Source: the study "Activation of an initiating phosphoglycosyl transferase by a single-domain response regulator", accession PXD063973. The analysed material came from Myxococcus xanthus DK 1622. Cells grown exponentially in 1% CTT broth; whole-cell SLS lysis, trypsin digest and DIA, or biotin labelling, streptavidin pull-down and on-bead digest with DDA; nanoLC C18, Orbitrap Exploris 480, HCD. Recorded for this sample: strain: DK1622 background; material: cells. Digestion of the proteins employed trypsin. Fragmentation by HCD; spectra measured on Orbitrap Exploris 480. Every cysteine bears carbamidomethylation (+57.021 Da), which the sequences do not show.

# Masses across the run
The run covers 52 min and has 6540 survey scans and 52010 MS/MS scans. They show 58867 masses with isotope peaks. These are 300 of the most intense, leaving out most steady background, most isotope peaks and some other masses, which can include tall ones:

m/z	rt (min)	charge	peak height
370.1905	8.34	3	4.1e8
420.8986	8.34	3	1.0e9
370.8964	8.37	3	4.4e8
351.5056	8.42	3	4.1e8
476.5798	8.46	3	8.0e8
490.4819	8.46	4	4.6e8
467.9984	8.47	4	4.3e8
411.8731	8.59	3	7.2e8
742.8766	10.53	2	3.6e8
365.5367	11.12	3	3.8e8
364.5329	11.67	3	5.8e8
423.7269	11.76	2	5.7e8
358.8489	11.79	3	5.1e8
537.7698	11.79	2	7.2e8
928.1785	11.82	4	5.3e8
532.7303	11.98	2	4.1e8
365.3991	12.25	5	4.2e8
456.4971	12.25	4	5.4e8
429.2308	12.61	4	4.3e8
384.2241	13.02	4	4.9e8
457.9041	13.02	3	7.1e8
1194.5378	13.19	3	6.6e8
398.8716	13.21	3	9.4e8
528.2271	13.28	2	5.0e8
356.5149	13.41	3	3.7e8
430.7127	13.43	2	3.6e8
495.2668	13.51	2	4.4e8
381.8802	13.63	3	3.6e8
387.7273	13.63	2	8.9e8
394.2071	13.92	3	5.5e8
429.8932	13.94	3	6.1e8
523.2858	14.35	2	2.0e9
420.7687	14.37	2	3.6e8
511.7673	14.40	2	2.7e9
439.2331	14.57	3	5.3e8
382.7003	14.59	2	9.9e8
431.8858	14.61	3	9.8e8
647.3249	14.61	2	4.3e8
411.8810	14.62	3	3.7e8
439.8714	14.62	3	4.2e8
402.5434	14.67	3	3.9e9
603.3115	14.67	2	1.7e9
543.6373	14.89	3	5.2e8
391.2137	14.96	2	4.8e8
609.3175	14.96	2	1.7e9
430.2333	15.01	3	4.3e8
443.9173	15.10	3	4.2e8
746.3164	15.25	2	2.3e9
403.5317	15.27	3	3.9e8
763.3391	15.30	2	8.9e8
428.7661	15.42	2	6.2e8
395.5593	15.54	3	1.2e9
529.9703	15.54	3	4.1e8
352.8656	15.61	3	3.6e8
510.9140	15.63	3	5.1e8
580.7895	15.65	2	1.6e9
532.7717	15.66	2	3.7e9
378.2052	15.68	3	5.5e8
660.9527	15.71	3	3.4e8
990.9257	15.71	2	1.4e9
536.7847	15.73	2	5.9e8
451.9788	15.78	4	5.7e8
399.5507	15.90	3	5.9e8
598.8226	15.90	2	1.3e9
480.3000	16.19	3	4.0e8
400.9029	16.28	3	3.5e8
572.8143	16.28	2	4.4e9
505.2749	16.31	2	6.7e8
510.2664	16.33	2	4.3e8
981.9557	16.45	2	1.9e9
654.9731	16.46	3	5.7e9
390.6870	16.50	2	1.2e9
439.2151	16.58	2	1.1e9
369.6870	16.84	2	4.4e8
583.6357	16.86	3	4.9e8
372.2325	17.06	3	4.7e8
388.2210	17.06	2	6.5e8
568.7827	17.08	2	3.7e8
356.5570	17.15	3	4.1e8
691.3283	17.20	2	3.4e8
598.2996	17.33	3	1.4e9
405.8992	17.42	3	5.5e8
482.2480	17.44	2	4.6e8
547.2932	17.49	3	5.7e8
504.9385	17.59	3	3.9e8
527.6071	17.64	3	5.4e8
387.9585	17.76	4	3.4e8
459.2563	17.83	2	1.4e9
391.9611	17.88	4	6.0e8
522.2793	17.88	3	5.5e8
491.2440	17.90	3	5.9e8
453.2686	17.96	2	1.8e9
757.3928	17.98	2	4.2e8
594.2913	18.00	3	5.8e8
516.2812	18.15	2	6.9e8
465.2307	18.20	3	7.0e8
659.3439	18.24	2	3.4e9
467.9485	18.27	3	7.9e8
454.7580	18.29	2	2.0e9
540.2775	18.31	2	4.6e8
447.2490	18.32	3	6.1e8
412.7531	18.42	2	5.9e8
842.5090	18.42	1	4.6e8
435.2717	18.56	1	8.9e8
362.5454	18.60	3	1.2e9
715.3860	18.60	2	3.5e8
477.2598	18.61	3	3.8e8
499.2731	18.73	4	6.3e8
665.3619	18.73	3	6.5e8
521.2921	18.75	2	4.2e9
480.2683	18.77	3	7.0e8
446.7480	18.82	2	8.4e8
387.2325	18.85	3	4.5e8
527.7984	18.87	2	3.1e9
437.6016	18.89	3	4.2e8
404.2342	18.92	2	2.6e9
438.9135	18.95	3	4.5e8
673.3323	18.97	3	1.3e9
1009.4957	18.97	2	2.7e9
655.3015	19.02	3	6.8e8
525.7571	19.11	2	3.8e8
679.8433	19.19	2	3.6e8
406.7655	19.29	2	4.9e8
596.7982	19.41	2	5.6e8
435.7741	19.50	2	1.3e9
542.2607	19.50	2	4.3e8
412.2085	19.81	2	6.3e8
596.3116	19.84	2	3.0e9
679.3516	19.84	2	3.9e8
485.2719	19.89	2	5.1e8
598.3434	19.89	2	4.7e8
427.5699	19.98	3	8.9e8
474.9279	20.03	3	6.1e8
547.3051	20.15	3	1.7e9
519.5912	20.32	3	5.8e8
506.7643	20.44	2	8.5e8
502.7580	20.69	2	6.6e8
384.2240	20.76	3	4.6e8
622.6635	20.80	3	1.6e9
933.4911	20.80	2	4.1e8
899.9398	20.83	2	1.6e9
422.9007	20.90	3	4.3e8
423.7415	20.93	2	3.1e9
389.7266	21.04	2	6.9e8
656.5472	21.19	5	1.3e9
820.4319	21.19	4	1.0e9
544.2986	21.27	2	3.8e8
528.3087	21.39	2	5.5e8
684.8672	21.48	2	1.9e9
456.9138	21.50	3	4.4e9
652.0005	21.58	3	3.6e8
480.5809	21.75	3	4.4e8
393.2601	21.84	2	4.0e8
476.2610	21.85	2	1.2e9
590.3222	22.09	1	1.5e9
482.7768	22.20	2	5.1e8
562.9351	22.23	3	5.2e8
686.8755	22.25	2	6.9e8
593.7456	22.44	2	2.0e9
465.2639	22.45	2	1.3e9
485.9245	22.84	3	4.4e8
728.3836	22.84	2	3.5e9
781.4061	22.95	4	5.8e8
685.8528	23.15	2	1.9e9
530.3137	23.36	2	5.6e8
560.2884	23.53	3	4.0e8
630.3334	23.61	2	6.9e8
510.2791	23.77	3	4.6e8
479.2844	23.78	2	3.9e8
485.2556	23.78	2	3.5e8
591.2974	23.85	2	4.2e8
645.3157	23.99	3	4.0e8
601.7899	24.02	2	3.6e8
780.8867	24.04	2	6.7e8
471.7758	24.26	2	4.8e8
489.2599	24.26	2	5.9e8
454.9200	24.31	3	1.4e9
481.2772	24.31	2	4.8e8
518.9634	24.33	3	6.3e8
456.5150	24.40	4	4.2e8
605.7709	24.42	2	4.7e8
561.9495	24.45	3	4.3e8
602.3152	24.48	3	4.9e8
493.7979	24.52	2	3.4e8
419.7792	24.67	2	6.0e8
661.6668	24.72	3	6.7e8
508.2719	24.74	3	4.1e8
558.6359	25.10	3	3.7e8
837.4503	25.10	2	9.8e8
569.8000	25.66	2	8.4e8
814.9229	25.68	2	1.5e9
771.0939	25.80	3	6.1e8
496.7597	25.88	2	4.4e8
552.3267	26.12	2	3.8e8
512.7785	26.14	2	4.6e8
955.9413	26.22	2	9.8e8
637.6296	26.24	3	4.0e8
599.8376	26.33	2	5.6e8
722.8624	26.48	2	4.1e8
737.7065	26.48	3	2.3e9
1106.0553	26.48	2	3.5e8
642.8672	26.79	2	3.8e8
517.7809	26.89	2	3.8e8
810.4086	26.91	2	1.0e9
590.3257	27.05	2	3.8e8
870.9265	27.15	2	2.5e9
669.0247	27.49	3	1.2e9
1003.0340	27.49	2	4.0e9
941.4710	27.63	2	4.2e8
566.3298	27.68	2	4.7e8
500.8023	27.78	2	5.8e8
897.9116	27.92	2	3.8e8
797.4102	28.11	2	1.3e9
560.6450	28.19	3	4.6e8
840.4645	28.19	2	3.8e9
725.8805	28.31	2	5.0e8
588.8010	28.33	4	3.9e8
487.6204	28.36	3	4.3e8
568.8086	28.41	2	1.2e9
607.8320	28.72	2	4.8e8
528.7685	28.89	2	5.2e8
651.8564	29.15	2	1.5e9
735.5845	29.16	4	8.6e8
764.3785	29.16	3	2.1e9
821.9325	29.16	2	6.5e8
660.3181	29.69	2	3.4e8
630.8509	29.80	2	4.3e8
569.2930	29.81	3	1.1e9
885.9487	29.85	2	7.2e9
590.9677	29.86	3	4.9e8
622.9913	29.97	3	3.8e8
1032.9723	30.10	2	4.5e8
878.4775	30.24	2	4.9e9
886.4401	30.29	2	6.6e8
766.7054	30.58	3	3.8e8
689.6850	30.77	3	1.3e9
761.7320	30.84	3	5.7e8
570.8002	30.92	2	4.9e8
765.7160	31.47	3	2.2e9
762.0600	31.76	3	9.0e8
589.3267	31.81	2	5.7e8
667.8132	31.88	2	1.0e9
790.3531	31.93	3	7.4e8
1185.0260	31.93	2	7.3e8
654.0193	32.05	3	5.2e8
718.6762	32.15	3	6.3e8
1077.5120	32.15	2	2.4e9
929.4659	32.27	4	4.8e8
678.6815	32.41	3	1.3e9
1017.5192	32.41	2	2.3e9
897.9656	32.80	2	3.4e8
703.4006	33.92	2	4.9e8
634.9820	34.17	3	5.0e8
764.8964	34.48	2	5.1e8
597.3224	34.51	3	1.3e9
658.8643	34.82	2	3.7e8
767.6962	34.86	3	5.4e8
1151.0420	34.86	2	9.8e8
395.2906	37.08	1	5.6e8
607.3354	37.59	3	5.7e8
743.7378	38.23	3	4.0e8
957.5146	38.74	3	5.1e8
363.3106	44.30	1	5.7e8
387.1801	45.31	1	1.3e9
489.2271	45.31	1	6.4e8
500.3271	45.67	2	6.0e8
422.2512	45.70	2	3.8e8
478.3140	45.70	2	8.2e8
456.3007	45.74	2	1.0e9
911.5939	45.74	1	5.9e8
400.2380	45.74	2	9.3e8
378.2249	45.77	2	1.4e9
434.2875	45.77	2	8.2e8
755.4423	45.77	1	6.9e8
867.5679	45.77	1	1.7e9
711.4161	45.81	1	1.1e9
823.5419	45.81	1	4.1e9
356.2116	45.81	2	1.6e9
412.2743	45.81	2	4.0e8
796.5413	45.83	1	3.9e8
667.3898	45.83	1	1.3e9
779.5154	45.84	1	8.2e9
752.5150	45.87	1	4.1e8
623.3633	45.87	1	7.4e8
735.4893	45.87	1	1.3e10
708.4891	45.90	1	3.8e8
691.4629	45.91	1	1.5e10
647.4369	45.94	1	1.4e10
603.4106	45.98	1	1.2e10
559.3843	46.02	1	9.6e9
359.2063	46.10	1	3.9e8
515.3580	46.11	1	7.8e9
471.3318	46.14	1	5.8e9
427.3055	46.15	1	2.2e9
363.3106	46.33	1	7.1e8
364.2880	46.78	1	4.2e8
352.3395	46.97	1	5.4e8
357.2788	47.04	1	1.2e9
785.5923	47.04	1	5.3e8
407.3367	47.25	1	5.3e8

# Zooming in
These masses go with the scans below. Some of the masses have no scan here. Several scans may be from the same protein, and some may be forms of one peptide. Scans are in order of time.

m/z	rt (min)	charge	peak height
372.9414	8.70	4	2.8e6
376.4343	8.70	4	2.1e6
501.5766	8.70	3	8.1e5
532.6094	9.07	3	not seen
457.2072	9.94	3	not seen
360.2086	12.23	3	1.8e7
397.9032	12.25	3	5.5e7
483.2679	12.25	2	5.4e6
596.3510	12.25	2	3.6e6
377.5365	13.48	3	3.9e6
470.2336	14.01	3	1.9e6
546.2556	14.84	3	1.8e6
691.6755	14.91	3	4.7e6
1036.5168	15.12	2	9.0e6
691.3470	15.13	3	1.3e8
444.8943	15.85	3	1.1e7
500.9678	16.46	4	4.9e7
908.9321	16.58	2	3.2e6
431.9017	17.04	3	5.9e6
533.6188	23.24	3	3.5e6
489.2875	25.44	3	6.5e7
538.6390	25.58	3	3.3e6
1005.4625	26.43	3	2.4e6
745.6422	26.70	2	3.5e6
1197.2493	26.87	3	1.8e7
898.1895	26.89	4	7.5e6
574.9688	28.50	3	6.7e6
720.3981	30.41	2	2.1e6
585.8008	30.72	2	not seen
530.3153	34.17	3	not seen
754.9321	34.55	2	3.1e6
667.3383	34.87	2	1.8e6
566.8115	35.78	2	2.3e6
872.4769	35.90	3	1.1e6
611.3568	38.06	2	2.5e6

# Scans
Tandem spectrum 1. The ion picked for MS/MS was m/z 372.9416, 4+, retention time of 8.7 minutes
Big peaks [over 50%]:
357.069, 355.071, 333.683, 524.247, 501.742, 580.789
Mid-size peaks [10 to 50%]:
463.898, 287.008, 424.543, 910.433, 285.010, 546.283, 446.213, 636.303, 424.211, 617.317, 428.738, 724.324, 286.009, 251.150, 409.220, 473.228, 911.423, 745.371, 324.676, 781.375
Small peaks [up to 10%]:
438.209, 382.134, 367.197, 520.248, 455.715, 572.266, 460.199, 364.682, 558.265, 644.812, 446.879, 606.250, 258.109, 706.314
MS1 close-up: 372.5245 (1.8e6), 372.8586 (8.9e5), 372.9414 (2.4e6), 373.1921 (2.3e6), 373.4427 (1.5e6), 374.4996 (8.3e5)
Plausible peptides:
* VTQLHEDERAYK (almost certain, 99%)
Source protein: Molybdopterin oxidoreductase, iron-sulfur binding subunit (MXAN_6079, Q1CZF9)
Interpreted peaks: 333.683 [y5^2]; 781.375 [y6 +D]; 910.433 [y7 +E]; 455.715 [y7^2]; 524.247 [y8^2 +H]; 580.789 [y9^2 +L]; 644.812 [y10^2 +Q]; 463.898 [y11^3 +T]; 324.676 [y5-18^2]; 572.266 [y9-17^2]; 636.303 [y10-17^2]; 382.134 [internal HED]; 520.248 [internal ERAY]
Further peaks fit a co-eluting peptide: LGAEQAHYAR (3+, m/z 372.52): 409.220 [y3]; 546.283 [y4]; 617.317 [y5]; 745.371 [y6]

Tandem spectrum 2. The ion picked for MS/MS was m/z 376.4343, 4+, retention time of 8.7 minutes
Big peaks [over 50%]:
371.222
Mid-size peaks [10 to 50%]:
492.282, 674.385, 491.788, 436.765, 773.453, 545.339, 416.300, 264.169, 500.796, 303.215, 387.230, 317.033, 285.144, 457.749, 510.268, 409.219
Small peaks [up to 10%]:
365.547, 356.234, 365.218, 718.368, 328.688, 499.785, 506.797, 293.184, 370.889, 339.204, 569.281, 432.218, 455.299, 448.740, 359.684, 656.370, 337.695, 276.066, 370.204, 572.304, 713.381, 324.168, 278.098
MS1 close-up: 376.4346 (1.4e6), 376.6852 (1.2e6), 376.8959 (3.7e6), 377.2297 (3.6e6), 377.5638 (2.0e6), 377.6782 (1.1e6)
Plausible peptides:
* CDANKPVAHTSFR (highly likely, 90%)
Source protein: Uncharacterized protein (MXAN_5628, Q1D0Q6)
Interpreted peaks: 409.219 [y3 +SFR]; 510.268 [y4 +T]; 324.168 [y5^2 +H]; 718.368 [y6 +A]; 359.684 [y6^2]; 457.749 [y8^2 +PV]; 276.066 [b2 +CD]; 448.740 [y8-18^2]
Further peaks fit a co-eluting peptide: KQVVEELKR (3+, m/z 376.90): 303.215 [y2]; 356.234 [b3]; 416.300 [y3]; 455.299 [b4]; 545.339 [y4]; 674.385 [y5]; 713.381 [b6]; 773.453 [y6]

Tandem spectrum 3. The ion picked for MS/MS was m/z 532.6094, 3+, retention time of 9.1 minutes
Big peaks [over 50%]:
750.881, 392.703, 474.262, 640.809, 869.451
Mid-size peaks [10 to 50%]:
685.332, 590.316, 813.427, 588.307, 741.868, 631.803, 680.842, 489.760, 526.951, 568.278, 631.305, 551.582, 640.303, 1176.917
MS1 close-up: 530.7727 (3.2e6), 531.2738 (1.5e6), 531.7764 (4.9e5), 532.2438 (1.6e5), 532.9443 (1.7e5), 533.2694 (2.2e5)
Plausible peptides:
* LLGRGEADGHEGSVAK (highly likely, 90%)
Source protein: histidine kinase (MXAN_6964, Q1CWZ4)
Interpreted peaks: 590.316 [y6]; 392.703 [y8^2 +GH]; 685.332 [y14^2]; 741.868 [y15^2 +L]; 869.451 [b9]; 568.278 [b11^2 +HE]; 640.303 [b13^2 +GS]; 631.305 [b13-18^2]; 631.803 [b13-17^2]; 680.842 [b14-18^2]

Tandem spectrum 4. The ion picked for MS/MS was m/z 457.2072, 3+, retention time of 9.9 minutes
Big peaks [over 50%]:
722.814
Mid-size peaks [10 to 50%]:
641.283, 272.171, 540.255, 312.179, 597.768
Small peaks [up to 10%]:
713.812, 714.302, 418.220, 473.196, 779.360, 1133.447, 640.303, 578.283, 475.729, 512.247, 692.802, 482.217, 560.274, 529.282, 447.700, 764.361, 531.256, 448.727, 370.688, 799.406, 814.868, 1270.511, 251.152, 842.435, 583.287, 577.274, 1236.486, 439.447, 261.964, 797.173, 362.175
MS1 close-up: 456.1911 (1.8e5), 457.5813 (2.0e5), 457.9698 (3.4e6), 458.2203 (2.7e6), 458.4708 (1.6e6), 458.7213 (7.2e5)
Plausible peptides: not identified

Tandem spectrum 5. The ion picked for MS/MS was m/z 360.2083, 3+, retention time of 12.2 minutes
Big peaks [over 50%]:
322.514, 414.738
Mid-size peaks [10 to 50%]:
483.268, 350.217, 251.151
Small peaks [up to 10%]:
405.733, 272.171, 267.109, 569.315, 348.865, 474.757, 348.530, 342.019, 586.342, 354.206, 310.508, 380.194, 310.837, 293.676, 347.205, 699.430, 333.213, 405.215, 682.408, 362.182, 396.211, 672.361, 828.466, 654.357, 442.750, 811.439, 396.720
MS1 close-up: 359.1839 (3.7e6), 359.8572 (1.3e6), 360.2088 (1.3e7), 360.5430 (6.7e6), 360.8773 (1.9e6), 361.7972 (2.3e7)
Plausible peptides:
* LHELGTRPR (almost certain, 99%)
Source protein: Molybdopterin oxidoreductase, iron-sulfur binding subunit (MXAN_6079, Q1CZF9)
Interpreted peaks: 272.171 [y2 +PR]; 586.342 [y5 +GTR]; 293.676 [y5^2]; 699.430 [y6 +L]; 350.217 [y6^2]; 828.466 [y7 +E]; 414.738 [y7^2]; 483.268 [y8^2 +H]; 322.514 [y8^3]; 251.151 [b2 +LH]; 380.194 [b3 +E]; 569.315 [y5-17]; 811.439 [y7-17]; 405.733 [y7-18^2]; 474.757 [y8-17^2]; 362.182 [b3-18]; 354.206 [prec-18^3]; 267.109 [internal HE]

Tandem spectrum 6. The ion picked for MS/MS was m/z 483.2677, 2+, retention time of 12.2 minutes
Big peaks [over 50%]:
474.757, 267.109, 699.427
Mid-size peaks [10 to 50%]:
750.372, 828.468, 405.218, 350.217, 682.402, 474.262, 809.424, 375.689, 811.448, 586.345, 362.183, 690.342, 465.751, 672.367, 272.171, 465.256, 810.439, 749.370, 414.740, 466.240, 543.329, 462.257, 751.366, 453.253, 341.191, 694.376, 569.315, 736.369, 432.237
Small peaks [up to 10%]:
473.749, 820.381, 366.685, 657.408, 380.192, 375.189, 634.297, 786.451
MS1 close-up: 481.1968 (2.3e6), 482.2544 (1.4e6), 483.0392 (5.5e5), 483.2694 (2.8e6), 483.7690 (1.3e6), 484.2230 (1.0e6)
Against scan 5, this peptide measures about 113.08 Da lighter. The two peak together, so the shorter may have broken off the longer in the ion source. Recurring here: that scan's y2, y5, y6, y6^2, y7 and y7^2. Moved by the same mass: that scan's b3 to 267.109 (b2 here).
Plausible peptides:
* HELGTRPR (highly likely, 95%)
Source protein: Molybdopterin oxidoreductase, iron-sulfur binding subunit (MXAN_6079, Q1CZF9)
Interpreted peaks: 272.171 [y2 +PR]; 586.345 [y5 +GTR]; 699.427 [y6 +L]; 350.217 [y6^2]; 828.468 [y7 +E]; 414.740 [y7^2]; 267.109 [b2 +HE]; 380.192 [b3 +L]; 694.376 [b6 +GTR]; 569.315 [y5-17]; 682.402 [y6-17]; 811.448 [y7-17]; 362.183 [b3-18]; 474.262 [prec-18^2]; 474.757 [prec-17^2]

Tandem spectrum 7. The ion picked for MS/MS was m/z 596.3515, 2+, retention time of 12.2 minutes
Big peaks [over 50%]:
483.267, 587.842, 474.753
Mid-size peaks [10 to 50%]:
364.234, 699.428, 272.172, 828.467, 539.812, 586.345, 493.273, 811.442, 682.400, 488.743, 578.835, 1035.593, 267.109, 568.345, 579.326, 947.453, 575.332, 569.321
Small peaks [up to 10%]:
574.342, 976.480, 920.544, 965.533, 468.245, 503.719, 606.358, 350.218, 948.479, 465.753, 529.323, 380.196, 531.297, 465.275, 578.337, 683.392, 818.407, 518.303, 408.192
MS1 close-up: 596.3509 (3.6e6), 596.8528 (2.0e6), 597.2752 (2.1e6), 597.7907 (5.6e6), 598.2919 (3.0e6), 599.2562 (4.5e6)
Relative to scan 5, this peptide measures about 113.09 Da heavier. The two peak together, so the shorter may have broken off the longer in the ion source. The peaks in common include scan 5's y2, y5, y6, y6^2, y7 and y8^2. Shifted by that mass: scan 5's b2 to 364.234 (b3 here), b3 to 493.273 (b4 here).
Plausible peptides:
* LLHELGTRPR (almost certain, 99%)
Source protein: Molybdopterin oxidoreductase, iron-sulfur binding subunit (MXAN_6079, Q1CZF9)
Interpreted peaks: 272.172 [y2 +PR]; 529.323 [y4 +TR]; 586.345 [y5 +G]; 699.428 [y6 +L]; 350.218 [y6^2]; 828.467 [y7 +E]; 965.533 [y8 +H]; 483.267 [y8^2]; 539.812 [y9^2 +L]; 364.234 [b3 +LLH]; 493.273 [b4 +E]; 606.358 [b5 +L]; 920.544 [b8 +GTR]; 569.321 [y5-17]; 682.400 [y6-17]; 811.442 [y7-17]; 474.753 [y8-17^2]; 531.297 [y9-17^2]; 587.842 [prec-17^2]; 267.109 [internal HE]; 380.196 [internal LHE]

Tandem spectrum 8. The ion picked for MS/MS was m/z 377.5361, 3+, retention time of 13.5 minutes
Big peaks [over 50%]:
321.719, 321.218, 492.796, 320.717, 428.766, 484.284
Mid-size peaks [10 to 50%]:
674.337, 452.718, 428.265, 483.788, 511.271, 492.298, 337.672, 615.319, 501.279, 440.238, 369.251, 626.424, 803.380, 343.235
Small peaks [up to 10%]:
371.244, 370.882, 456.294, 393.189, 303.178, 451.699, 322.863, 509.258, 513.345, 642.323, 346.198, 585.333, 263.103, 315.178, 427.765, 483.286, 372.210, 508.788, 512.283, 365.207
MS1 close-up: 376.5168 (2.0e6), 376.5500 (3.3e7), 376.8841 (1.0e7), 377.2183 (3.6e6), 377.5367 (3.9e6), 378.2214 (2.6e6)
Plausible peptides:
* LLTEYAHQR (almost certain, 99%)
Source protein: Serine O-acetyltransferase (MXAN_1572, Q1DBZ9)
Interpreted peaks: 303.178 [y2 +QR]; 440.238 [y3 +H]; 511.271 [y4 +A]; 674.337 [y5 +Y]; 337.672 [y5^2]; 803.380 [y6 +E]; 452.718 [y7^2 +T]; 509.258 [y8^2 +L]; 393.189 [y6-18^2]

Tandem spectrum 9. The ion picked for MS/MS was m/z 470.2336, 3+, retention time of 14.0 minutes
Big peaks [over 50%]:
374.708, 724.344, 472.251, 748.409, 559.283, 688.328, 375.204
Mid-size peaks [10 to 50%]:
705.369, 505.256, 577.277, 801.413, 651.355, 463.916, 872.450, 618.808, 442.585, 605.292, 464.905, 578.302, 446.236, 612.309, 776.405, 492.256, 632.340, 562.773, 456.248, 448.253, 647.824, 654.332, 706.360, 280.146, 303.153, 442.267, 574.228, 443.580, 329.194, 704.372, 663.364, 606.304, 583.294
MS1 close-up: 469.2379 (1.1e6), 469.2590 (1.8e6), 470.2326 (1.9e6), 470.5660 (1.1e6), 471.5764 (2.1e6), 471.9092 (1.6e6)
Plausible peptides:
* NAVDHALESPEAR (almost certain, 99%)
Source protein: histidine kinase (MXAN_6964, Q1CWZ4)
Interpreted peaks: 375.204 [y3 +EAR]; 472.251 [y4 +P]; 559.283 [y5 +S]; 280.146 [y5^2]; 688.328 [y6 +E]; 801.413 [y7 +L]; 872.450 [y8 +A]; 505.256 [y9^2 +H]; 562.773 [y10^2 +D]; 612.309 [y11^2 +V]; 647.824 [y12^2 +A]
Further peaks fit a co-eluting peptide: YANVYGPR (2+, m/z 470.24): 329.194 [y3]; 492.256 [y4]; 705.369 [y6]; 776.405 [y7]

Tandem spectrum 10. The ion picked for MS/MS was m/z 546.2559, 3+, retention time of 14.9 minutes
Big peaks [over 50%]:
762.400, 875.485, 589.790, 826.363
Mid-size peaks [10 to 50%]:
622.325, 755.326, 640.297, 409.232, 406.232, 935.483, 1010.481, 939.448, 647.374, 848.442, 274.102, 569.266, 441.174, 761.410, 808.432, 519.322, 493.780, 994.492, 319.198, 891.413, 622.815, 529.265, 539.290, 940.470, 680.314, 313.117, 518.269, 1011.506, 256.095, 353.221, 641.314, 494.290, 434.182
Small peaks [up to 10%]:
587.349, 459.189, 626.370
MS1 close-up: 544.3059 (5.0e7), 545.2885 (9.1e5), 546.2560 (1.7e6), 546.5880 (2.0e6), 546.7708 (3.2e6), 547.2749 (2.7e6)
Plausible peptides:
* DGTGQPAALADACPHR (almost certain, 99%)
Source protein: Iron-sulfur cluster-binding protein, Rieske family (MXAN_6489, Q1CYB2)
Interpreted peaks: 409.232 [y3 +PHR]; 569.266 [y4 +C]; 640.297 [y5 +A]; 755.326 [y6 +D]; 826.363 [y7 +A]; 939.448 [y8 +L]; 1010.481 [y9 +A]; 589.790 [y11^2 +PA]; 274.102 [b3 +DGT]; 459.189 [b5 +GQ]; 256.095 [b3-18]; 313.117 [b4-18]; 441.174 [b5-18]; 353.221 [internal PAAL]
Further peaks fit a co-eluting peptide: GCIDQLSTAK (2+, m/z 546.77): 319.198 [y3]; 406.232 [y4]; 647.374 [y6]; 762.400 [y7]; 875.485 [y8]

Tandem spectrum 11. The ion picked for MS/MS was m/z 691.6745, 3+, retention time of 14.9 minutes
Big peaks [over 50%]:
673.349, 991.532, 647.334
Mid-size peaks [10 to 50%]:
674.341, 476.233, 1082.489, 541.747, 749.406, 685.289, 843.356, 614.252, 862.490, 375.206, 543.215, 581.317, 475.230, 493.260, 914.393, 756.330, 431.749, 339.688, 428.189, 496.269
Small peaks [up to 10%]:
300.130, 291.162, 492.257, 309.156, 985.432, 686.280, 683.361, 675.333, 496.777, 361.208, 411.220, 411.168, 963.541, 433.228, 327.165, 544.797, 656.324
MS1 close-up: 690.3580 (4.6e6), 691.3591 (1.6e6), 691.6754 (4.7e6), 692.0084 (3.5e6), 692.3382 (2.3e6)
Plausible peptides:
* VRNPNPALEPAASAAAN(deam)QGSH (almost certain, 98%)
Source protein: Molybdopterin oxidoreductase, iron-sulfur binding subunit (MXAN_6079, Q1CZF9)
Interpreted peaks: 300.130 [y3 +GSH]; 428.189 [y4 +Q]; 543.215 [y5 +N(deam)]; 614.252 [y6 +A]; 685.289 [y7 +A]; 756.330 [y8 +A]; 843.356 [y9 +S]; 914.393 [y10 +A]; 985.432 [y11 +A]; 1082.489 [y12 +P]; 541.747 [y12^2]; 581.317 [b5]; 291.162 [b5^2]; 339.688 [b6^2 +P]; 749.406 [b7 +A]; 375.206 [b7^2]; 862.490 [b8 +L]; 431.749 [b8^2]; 991.532 [b9 +E]; 496.269 [b9^2]; 544.797 [b10^2 +P]; 963.541 [a9]; 309.156 [internal PNP]; 327.165 [internal PAAS]

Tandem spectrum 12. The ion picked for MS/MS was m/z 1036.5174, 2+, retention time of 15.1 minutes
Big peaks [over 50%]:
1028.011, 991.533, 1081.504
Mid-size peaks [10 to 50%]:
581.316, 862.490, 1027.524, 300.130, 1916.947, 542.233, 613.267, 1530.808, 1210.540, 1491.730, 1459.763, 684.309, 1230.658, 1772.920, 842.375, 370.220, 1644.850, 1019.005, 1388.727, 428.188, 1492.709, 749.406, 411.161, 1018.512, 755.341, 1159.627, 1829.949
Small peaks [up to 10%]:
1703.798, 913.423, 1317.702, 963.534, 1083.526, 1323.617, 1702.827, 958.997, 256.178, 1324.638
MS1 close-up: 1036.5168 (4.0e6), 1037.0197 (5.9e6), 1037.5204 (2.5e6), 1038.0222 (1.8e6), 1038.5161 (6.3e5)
Relative to scan 11, this peptide measures about 0.98 Da lighter. Recurring here: that scan's b5, b7, b8, b9, y3 and y4. Shifted by that mass: that scan's y5 to 542.233, y6 to 613.267, y7 to 684.309, y8 to 755.341, y9 to 842.375.
Plausible peptides:
* VRNPNPALEPAASAAANQGSH (almost certain, 99%)
Source protein: Molybdopterin oxidoreductase, iron-sulfur binding subunit (MXAN_6079, Q1CZF9)
Interpreted peaks: 300.130 [y3 +GSH]; 428.188 [y4 +Q]; 542.233 [y5 +N]; 613.267 [y6 +A]; 684.309 [y7 +A]; 755.341 [y8 +A]; 842.375 [y9 +S]; 913.423 [y10 +A]; 1081.504 [y12 +PA]; 1210.540 [y13 +E]; 1323.617 [y14 +L]; 1491.730 [y16 +PA]; 1702.827 [y18 +PN]; 256.178 [b2 +VR]; 370.220 [b3 +N]; 581.316 [b5 +PN]; 749.406 [b7 +PA]; 862.490 [b8 +L]; 991.533 [b9 +E]; 1159.627 [b11 +PA]; 1230.658 [b12 +A]; 1317.702 [b13 +S]; 1388.727 [b14 +A]; 1459.763 [b15 +A]; 1530.808 [b16 +A]; 1644.850 [b17 +N]; 1772.920 [b18 +Q]; 1829.949 [b19 +G]; 1916.947 [b20 +S]; 958.997 [b20^2]; 411.161 [y4-17]; 963.534 [a9]; 1027.524 [prec-18^2]; 1028.011 [prec-17^2]

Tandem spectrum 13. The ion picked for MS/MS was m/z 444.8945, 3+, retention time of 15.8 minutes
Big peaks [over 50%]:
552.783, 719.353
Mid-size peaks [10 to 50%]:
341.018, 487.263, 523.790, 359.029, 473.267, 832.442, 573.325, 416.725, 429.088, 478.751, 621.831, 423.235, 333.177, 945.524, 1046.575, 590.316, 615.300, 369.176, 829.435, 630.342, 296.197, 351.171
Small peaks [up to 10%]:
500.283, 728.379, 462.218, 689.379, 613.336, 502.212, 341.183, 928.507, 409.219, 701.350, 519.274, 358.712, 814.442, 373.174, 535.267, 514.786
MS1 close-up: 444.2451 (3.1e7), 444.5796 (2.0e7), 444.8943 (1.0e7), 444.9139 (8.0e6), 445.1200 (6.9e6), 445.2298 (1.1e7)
Plausible peptides:
* SQERINAMDLR (highly likely, 85%)
Source protein: Uncharacterized protein (MXAN_5628, Q1D0Q6)
Interpreted peaks: 719.353 [y6]; 832.442 [y7 +I]; 416.725 [y7^2]; 728.379 [b6]; 701.350 [y6-18]; 351.171 [y6-18^2]

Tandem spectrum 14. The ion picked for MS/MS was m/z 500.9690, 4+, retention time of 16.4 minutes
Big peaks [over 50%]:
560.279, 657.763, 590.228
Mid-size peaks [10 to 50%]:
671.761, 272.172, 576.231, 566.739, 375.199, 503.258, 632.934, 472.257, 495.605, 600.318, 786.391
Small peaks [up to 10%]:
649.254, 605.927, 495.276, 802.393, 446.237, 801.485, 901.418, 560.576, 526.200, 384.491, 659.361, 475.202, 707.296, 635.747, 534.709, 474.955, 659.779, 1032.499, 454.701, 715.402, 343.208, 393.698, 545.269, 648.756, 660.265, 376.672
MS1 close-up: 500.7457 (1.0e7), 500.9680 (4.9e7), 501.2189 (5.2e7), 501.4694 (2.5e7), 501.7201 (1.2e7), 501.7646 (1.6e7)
Plausible peptides: no confident match

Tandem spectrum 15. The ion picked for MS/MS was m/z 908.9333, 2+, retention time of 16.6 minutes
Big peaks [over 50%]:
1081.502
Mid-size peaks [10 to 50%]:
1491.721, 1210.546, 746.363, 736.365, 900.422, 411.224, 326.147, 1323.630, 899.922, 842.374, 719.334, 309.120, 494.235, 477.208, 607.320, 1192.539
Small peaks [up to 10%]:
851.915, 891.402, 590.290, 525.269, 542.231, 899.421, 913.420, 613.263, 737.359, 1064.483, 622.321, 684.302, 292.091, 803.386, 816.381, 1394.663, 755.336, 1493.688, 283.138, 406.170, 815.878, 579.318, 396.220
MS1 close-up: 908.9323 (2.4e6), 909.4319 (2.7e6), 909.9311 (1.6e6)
Against scan 12, the neutral mass is about 255.17 Da lighter. The peaks in common include scan 12's y7, y8, y9, y10, y12, y13, y14 and y16. Shifted by that mass: scan 12's b5 to 326.147 (b3 here), b7 to 494.235 (b5 here), b8 to 607.320 (b6 here), b9 to 736.365 (b7 here).
Plausible peptides:
* NPNPALEPAASAAANQGSH (almost certain, 99%)
Source protein: Molybdopterin oxidoreductase, iron-sulfur binding subunit (MXAN_6079, Q1CZF9)
Interpreted peaks: 542.231 [y5]; 613.263 [y6 +A]; 684.302 [y7 +A]; 755.336 [y8 +A]; 842.374 [y9 +S]; 913.420 [y10 +A]; 1081.502 [y12 +PA]; 1210.546 [y13 +E]; 1323.630 [y14 +L]; 1394.663 [y15 +A]; 1491.721 [y16 +P]; 746.363 [y16^2]; 803.386 [y17^2 +N]; 851.915 [y18^2 +P]; 326.147 [b3 +NPN]; 494.235 [b5 +PA]; 607.320 [b6 +L]; 736.365 [b7 +E]; 1064.483 [y12-17]; 1192.539 [y13-18]; 737.359 [y16-18^2]; 309.120 [b3-17]; 406.170 [b4-17]; 477.208 [b5-17]; 590.290 [b6-17]; 719.334 [b7-17]; 816.381 [b8-17]; 899.922 [prec-18^2]; 900.422 [prec-17^2]; 283.138 [internal NPA]; 411.224 [internal PALE]; 622.321 [internal PNPALE]

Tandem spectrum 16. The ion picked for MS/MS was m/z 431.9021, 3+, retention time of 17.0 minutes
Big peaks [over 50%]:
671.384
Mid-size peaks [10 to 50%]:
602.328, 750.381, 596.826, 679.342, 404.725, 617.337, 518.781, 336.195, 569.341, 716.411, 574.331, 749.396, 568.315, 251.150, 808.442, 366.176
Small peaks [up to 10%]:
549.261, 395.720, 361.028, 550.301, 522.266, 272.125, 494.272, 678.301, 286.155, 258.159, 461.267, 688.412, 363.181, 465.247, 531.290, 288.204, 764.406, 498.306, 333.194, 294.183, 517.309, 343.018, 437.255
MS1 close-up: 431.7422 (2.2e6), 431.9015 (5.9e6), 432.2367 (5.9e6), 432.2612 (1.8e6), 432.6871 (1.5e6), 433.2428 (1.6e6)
Plausible peptides:
* TGVDIHPGATIGR (almost certain, 99%)
Source protein: Serine O-acetyltransferase (MXAN_1572, Q1DBZ9)
Interpreted peaks: 517.309 [y5]; 574.331 [y6 +G]; 671.384 [y7 +P]; 336.195 [y7^2]; 808.442 [y8 +H]; 404.725 [y8^2]; 461.267 [y9^2 +I]; 518.781 [y10^2 +D]; 568.315 [y11^2 +V]; 596.826 [y12^2 +G]; 395.720 [y8-18^2]; 251.150 [internal IH]; 272.125 [internal GVD]; 366.176 [internal DIH]; 465.247 [internal VDIH]

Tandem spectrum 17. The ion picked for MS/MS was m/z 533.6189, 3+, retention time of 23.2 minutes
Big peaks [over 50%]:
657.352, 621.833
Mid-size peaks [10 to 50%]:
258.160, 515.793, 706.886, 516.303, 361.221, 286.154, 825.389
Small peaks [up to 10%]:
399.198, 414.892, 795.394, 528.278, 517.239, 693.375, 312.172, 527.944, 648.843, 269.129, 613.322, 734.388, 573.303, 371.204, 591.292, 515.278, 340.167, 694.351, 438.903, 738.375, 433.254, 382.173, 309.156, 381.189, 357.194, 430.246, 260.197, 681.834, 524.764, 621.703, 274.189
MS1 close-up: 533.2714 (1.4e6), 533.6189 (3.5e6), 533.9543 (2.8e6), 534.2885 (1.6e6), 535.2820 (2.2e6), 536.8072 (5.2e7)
Plausible peptides:
* WVAPDGSPRPFITR (highly likely, 90%)
Source protein: Iron-sulfur cluster-binding protein, Rieske family (MXAN_6489, Q1CYB2)
Interpreted peaks: 515.793 [y9^2]; 573.303 [y10^2 +D]; 621.833 [y11^2 +P]; 414.892 [y11^3]; 657.352 [y12^2 +A]; 706.886 [y13^2 +V]; 286.154 [b2 +WV]; 357.194 [b3 +A]; 613.322 [y11-17^2]; 648.843 [y12-17^2]; 258.160 [a2]; 527.944 [prec-17^3]; 528.278 [prec-17^3 M+1]

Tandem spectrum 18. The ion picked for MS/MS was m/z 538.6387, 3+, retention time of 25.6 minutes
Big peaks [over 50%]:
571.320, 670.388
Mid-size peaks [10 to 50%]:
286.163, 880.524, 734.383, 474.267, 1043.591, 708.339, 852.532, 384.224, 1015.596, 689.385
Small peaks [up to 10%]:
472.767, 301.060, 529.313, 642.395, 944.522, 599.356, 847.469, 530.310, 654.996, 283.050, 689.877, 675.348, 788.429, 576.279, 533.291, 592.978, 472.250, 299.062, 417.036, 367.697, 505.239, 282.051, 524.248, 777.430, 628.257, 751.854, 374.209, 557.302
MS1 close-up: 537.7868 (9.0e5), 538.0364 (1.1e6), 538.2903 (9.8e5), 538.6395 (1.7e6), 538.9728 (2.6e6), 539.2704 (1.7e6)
Plausible peptides:
* IRDTLAPLYPGIER (highly likely, 90%)
Source protein: Serine O-acetyltransferase (MXAN_1572, Q1DBZ9)
Interpreted peaks: 474.267 [y4]; 571.320 [y5 +P]; 286.163 [y5^2]; 734.383 [y6 +Y]; 367.697 [y6^2]; 847.469 [y7 +L]; 944.522 [y8 +P]; 472.767 [y8^2]; 599.356 [b5]; 670.388 [b6 +A]; 384.224 [b7^2 +P]; 880.524 [b8 +L]; 1043.591 [b9 +Y]; 642.395 [a6]; 852.532 [a8]; 1015.596 [a9]; 374.209 [internal PLY]

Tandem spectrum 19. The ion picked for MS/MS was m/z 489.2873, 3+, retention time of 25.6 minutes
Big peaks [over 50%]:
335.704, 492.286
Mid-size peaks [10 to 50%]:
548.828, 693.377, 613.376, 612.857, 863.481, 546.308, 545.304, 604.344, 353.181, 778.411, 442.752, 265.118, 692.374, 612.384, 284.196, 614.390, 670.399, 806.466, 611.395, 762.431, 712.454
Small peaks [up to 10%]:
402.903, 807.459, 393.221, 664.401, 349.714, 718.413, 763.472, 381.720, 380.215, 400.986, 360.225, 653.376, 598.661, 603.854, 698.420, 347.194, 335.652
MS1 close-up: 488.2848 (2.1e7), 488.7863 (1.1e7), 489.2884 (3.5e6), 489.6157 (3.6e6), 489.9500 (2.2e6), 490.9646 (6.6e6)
Plausible peptides: unassigned

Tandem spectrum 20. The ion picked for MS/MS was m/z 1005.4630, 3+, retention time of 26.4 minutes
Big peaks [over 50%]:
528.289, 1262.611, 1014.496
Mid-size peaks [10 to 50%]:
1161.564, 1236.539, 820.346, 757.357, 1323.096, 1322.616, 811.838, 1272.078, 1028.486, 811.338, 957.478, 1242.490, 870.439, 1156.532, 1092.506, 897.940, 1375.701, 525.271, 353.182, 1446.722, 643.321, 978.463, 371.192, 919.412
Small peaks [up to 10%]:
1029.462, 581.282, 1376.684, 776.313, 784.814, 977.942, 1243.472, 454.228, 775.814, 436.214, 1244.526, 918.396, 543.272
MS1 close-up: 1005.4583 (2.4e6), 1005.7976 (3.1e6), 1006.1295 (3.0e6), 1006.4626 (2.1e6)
Plausible peptides: unassigned

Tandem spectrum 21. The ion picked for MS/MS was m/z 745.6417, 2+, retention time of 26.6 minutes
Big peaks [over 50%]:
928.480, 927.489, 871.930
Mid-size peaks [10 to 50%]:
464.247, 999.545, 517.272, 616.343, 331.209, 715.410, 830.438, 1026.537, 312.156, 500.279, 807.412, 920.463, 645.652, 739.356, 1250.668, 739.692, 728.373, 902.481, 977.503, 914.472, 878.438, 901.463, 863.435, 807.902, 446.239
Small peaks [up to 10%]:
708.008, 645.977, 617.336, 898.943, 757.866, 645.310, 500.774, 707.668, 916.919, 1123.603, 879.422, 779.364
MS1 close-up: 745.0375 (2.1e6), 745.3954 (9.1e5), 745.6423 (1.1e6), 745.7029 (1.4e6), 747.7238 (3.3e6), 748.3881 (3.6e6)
Plausible peptides: unknown

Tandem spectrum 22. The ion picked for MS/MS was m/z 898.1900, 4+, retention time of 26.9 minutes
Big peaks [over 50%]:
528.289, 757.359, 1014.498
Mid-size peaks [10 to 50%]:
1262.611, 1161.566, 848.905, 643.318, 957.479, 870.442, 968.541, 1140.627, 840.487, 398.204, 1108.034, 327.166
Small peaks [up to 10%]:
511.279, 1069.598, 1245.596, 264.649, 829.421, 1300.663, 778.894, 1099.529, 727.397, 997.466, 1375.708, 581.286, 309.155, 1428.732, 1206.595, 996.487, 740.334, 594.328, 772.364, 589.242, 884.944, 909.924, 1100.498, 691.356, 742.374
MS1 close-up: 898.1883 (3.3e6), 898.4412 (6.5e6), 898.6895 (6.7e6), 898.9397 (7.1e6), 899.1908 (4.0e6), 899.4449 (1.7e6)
Plausible peptides:
* LINEKELQTACQQTCPTQAITFGSLNDPQQR (almost certain, 99%)
Source protein: Molybdopterin oxidoreductase, iron-sulfur binding subunit (MXAN_6079, Q1CZF9)
Interpreted peaks: 528.289 [y4]; 264.649 [y4^2]; 643.318 [y5 +D]; 757.359 [y6 +N]; 870.442 [y7 +L]; 957.479 [y8 +S]; 1014.498 [y9 +G]; 1161.566 [y10 +F]; 581.286 [y10^2]; 1262.611 [y11 +T]; 1375.708 [y12 +I]; 727.397 [b6]; 840.487 [b7 +L]; 968.541 [b8 +Q]; 1069.598 [b9 +T]; 1140.627 [b10 +A]; 1300.663 [b11 +C]; 1428.732 [b12 +Q]; 778.894 [b13^2 +Q]; 829.421 [b14^2 +T]; 1108.034 [b19^2]; 740.334 [y6-17]; 996.487 [y9-18]; 997.466 [y9-17]; 1245.596 [y11-17]; 1099.529 [b19-17^2]; 1206.595 [b21-17^2]; 309.155 [internal PTQ-18]; 327.166 [internal PTQ]; 398.204 [internal PTQA]

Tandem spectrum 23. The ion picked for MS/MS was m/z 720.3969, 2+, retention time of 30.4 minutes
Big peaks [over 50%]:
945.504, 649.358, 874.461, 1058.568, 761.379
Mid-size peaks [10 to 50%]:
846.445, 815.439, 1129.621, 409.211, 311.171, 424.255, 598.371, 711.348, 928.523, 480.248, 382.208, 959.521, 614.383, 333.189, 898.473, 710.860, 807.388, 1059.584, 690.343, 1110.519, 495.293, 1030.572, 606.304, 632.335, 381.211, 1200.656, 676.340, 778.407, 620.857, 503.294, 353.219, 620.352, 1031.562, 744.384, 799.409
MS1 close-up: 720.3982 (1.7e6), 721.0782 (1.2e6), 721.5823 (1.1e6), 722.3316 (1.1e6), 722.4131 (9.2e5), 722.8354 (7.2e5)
Plausible peptides:
* AAPAALALEEAVASR (almost certain, 99%)
Source protein: histidine kinase (MXAN_6964, Q1CWZ4)
Interpreted peaks: 333.189 [y3 +ASR]; 503.294 [y5 +AV]; 632.335 [y6 +E]; 761.379 [y7 +E]; 874.461 [y8 +L]; 945.504 [y9 +A]; 1129.621 [y11 +AL]; 1200.656 [y12 +A]; 649.358 [y13^2 +P]; 311.171 [b4]; 382.208 [b5 +A]; 495.293 [b6 +L]; 353.219 [internal PAAL]; 424.255 [internal PAALA]

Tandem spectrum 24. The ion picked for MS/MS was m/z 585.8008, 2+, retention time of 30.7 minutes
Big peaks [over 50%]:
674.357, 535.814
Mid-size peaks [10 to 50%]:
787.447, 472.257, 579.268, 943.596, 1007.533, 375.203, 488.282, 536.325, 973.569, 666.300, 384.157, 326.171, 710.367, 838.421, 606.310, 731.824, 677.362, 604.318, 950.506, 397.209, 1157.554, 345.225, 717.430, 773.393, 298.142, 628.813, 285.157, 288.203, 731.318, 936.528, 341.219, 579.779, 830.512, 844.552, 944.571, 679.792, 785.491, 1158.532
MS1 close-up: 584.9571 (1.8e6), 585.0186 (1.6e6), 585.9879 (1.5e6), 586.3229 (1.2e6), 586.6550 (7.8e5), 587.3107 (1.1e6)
Plausible peptides:
* YGYLWLAER (almost certain, 99%)
Source protein: Iron-sulfur cluster-binding protein, Rieske family (MXAN_6489, Q1CYB2)
Interpreted peaks: 375.203 [y3 +AER]; 488.282 [y4 +L]; 674.357 [y5 +W]; 787.447 [y6 +L]; 950.506 [y7 +Y]; 1007.533 [y8 +G]; 384.157 [b3 +YGY]

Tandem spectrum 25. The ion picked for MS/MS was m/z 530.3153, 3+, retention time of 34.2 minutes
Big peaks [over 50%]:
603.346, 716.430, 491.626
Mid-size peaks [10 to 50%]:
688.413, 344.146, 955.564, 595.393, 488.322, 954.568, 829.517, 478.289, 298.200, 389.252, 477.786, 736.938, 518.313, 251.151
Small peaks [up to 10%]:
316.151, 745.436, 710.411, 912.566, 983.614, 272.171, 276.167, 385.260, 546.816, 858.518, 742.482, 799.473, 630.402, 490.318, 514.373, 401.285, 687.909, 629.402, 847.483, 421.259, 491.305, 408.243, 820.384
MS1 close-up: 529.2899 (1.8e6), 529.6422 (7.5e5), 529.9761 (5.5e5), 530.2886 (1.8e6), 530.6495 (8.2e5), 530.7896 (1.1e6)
Plausible peptides:
* VANALHALGFPLLPR (highly likely, 90%)
Source protein: Serine O-acetyltransferase (MXAN_1572, Q1DBZ9)
Interpreted peaks: 272.171 [y2 +PR]; 385.260 [y3 +L]; 595.393 [y5 +PL]; 298.200 [y5^2]; 799.473 [y7 +GF]; 912.566 [y8 +L]; 983.614 [y9 +A]; 745.436 [y14^2]; 847.483 [b9]
Further peaks fit a co-eluting peptide: DDLLDVLTR (2+, m/z 530.29): 276.167 [y2]; 344.146 [b3]; 389.252 [y3]; 488.322 [y4]; 603.346 [y5]; 716.430 [y6]; 829.517 [y7]

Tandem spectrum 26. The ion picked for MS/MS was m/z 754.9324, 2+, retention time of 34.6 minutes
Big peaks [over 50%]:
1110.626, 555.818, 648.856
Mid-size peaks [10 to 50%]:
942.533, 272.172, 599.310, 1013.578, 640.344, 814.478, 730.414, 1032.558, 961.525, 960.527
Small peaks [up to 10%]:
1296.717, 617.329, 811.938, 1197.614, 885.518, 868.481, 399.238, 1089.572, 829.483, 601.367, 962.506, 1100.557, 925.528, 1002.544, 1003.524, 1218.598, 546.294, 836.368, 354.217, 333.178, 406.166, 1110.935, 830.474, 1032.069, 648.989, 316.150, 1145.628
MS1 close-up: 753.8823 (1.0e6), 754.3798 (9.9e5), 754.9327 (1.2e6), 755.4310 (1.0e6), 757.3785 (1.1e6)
Plausible peptides:
* LVWPAGAGGVALLER (almost certain, 99%)
Source protein: histidine kinase (MXAN_6964, Q1CWZ4)
Interpreted peaks: 601.367 [y5]; 814.478 [y8 +GGV]; 885.518 [y9 +A]; 942.533 [y10 +G]; 1013.578 [y11 +A]; 1110.626 [y12 +P]; 555.818 [y12^2]; 1296.717 [y13 +W]; 648.856 [y13^2]; 399.238 [b3 +LVW]; 868.481 [y9-17]; 640.344 [y13-17^2]; 961.525 [b11-18]

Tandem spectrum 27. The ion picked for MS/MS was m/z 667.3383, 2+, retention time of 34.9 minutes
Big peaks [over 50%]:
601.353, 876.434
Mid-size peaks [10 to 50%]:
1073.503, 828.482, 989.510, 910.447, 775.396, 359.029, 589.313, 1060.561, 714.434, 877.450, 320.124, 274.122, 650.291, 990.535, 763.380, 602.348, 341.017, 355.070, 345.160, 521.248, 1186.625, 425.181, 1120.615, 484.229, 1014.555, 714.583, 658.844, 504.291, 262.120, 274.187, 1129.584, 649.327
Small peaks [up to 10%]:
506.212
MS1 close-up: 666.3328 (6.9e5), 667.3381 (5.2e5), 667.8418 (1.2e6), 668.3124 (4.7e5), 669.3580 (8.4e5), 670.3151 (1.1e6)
Plausible peptides:
* AAMALTWWEVR (almost certain, 99%)
Source protein: Iron-sulfur cluster-binding protein, Rieske family (MXAN_6489, Q1CYB2)
Interpreted peaks: 274.187 [y2 +VR]; 589.313 [y4 +WE]; 775.396 [y5 +W]; 876.434 [y6 +T]; 989.510 [y7 +L]; 1060.561 [y8 +A]; 274.122 [b3 +AAM]; 345.160 [b4 +A]

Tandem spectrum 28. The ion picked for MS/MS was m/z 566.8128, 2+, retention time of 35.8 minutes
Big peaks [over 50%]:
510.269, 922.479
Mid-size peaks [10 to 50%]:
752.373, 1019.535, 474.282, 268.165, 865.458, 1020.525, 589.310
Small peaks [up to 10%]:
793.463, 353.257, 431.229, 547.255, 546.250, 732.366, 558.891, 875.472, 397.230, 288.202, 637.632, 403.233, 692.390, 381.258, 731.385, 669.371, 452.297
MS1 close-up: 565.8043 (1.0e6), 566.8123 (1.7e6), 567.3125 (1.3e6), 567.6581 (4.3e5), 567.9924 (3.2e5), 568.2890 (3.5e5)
Plausible peptides:
* LPGLYDWLR (almost certain, 99%)
Source protein: Serine O-acetyltransferase (MXAN_1572, Q1DBZ9)
Interpreted peaks: 288.202 [y2 +LR]; 474.282 [y3 +W]; 589.310 [y4 +D]; 752.373 [y5 +Y]; 865.458 [y6 +L]; 922.479 [y7 +G]; 1019.535 [y8 +P]; 510.269 [y8^2]; 268.165 [b3 +LPG]; 431.229 [internal PGLY]

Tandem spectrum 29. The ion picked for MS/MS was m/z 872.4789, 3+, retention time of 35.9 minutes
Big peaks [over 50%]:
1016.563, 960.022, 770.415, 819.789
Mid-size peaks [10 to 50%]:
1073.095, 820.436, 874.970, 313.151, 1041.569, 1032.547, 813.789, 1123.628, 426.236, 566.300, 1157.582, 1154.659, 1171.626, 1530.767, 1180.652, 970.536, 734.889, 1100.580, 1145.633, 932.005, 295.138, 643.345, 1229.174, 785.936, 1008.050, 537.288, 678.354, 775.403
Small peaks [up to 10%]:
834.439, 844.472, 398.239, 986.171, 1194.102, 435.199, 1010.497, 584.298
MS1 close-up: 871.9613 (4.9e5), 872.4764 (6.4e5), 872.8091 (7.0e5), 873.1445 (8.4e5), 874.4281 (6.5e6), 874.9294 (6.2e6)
Plausible peptides:
* SAPNTIIGLGALTDHIATVPQLDAAR (highly likely, 90%)
Source protein: DnaJ domain-containing protein (HNV28_16885, A0A7Y4IIN2)
Interpreted peaks: 770.415 [y7]; 970.536 [y9 +TV]; 1041.569 [y10 +A]; 1154.659 [y11 +I]; 874.970 [y17^2]; 960.022 [y19^2 +GL]; 1016.563 [y20^2 +I]; 1073.095 [y21^2 +I]; 1123.628 [y22^2 +T]; 1180.652 [y23^2 +N]; 1229.174 [y24^2 +P]; 819.789 [y24^3]; 584.298 [b6]; 426.236 [y8-18^2]; 1008.050 [y20-17^2]; 566.300 [b6-18]; 295.138 [internal PNT-18]; 313.151 [internal PNT]

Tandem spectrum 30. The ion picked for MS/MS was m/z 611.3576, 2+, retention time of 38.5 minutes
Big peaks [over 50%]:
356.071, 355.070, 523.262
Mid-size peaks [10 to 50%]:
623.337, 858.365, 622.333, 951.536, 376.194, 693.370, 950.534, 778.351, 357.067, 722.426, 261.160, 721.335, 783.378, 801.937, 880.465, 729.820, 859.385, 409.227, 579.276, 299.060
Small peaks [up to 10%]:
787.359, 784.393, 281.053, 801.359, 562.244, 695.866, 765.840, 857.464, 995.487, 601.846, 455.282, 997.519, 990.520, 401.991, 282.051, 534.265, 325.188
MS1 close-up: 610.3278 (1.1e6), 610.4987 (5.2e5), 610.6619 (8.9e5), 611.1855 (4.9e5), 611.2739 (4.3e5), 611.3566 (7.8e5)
Plausible peptides: unidentified

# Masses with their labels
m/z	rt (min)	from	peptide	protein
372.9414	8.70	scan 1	VTQLHEDERAYK	Molybdopterin oxidoreductase, iron-sulfur binding subunit (Q1CZF9)
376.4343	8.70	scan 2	CDANKPVAHTSFR	Uncharacterized protein (Q1D0Q6)
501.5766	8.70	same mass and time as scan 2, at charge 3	CDANKPVAHTSFR	Uncharacterized protein (Q1D0Q6)
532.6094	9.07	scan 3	LLGRGEADGHEGSVAK	histidine kinase (Q1CWZ4)
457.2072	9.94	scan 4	unknown	-
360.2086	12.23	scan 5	LHELGTRPR	Molybdopterin oxidoreductase, iron-sulfur binding subunit (Q1CZF9)
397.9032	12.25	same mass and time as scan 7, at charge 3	LLHELGTRPR	Molybdopterin oxidoreductase, iron-sulfur binding subunit (Q1CZF9)
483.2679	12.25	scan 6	HELGTRPR	Molybdopterin oxidoreductase, iron-sulfur binding subunit (Q1CZF9)
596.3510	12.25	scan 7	LLHELGTRPR	Molybdopterin oxidoreductase, iron-sulfur binding subunit (Q1CZF9)
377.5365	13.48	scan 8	LLTEYAHQR	Serine O-acetyltransferase (Q1DBZ9)
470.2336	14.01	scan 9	NAVDHALESPEAR	histidine kinase (Q1CWZ4)
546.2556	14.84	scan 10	DGTGQPAALADACPHR	Iron-sulfur cluster-binding protein, Rieske family (Q1CYB2)
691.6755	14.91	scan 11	VRNPNPALEPAASAAAN(deam)QGSH	Molybdopterin oxidoreductase, iron-sulfur binding subunit (Q1CZF9)
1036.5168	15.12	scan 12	VRNPNPALEPAASAAANQGSH	Molybdopterin oxidoreductase, iron-sulfur binding subunit (Q1CZF9)
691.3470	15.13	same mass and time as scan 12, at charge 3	VRNPNPALEPAASAAANQGSH	Molybdopterin oxidoreductase, iron-sulfur binding subunit (Q1CZF9)
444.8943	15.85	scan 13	SQERINAMDLR	Uncharacterized protein (Q1D0Q6)
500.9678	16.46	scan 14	unknown	-
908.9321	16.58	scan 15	NPNPALEPAASAAANQGSH	Molybdopterin oxidoreductase, iron-sulfur binding subunit (Q1CZF9)
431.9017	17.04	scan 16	TGVDIHPGATIGR	Serine O-acetyltransferase (Q1DBZ9)
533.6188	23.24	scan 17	WVAPDGSPRPFITR	Iron-sulfur cluster-binding protein, Rieske family (Q1CYB2)
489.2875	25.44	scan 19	unknown	-
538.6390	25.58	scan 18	IRDTLAPLYPGIER	Serine O-acetyltransferase (Q1DBZ9)
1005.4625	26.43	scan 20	unknown	-
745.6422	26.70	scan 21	unknown	-
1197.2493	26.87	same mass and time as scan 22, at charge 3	LINEKELQTACQQTCPTQAITFGSLNDPQQR	Molybdopterin oxidoreductase, iron-sulfur binding subunit (Q1CZF9)
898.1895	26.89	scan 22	LINEKELQTACQQTCPTQAITFGSLNDPQQR	Molybdopterin oxidoreductase, iron-sulfur binding subunit (Q1CZF9)
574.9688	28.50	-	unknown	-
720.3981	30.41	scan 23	AAPAALALEEAVASR	histidine kinase (Q1CWZ4)
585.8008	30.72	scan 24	YGYLWLAER	Iron-sulfur cluster-binding protein, Rieske family (Q1CYB2)
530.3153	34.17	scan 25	VANALHALGFPLLPR	Serine O-acetyltransferase (Q1DBZ9)
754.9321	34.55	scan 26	LVWPAGAGGVALLER	histidine kinase (Q1CWZ4)
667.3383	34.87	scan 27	AAMALTWWEVR	Iron-sulfur cluster-binding protein, Rieske family (Q1CYB2)
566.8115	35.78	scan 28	LPGLYDWLR	Serine O-acetyltransferase (Q1DBZ9)
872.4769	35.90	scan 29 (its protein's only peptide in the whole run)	SAPNTIIGLGALTDHIATVPQLDAAR	DnaJ domain-containing protein (A0A7Y4IIN2) (rests on one peptide)
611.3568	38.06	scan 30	unknown	-

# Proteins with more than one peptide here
- Scans 1, 5, 6, 7, 11, 12, 15 and 22: 7 peptides of Molybdopterin oxidoreductase, iron-sulfur binding subunit (MXAN_6079, Q1CZF9). These scans cover residues 985-1037 and 1044-1064 of its 1064 residues.
- Scans 2 and 13: 2 peptides of Uncharacterized protein (MXAN_5628, Q1D0Q6). These scans cover residues 132-144 and 177-187 of its 246 residues.
- Scans 3, 9, 23 and 26: 4 peptides of histidine kinase (MXAN_6964, Q1CWZ4). These scans cover residues 140-154, 400-412, 559-573 and 586-601 of its 683 residues.
- Scans 8, 16, 18, 25 and 28: 5 peptides of Serine O-acetyltransferase (MXAN_1572, Q1DBZ9). These scans cover residues 69-82, 92-100 and 134-170 of its 281 residues.
- Scans 10, 17, 24 and 27: 4 peptides of Iron-sulfur cluster-binding protein, Rieske family (MXAN_6489, Q1CYB2). These scans cover residues 39-54, 106-114, 228-241 and 279-289 of its 349 residues.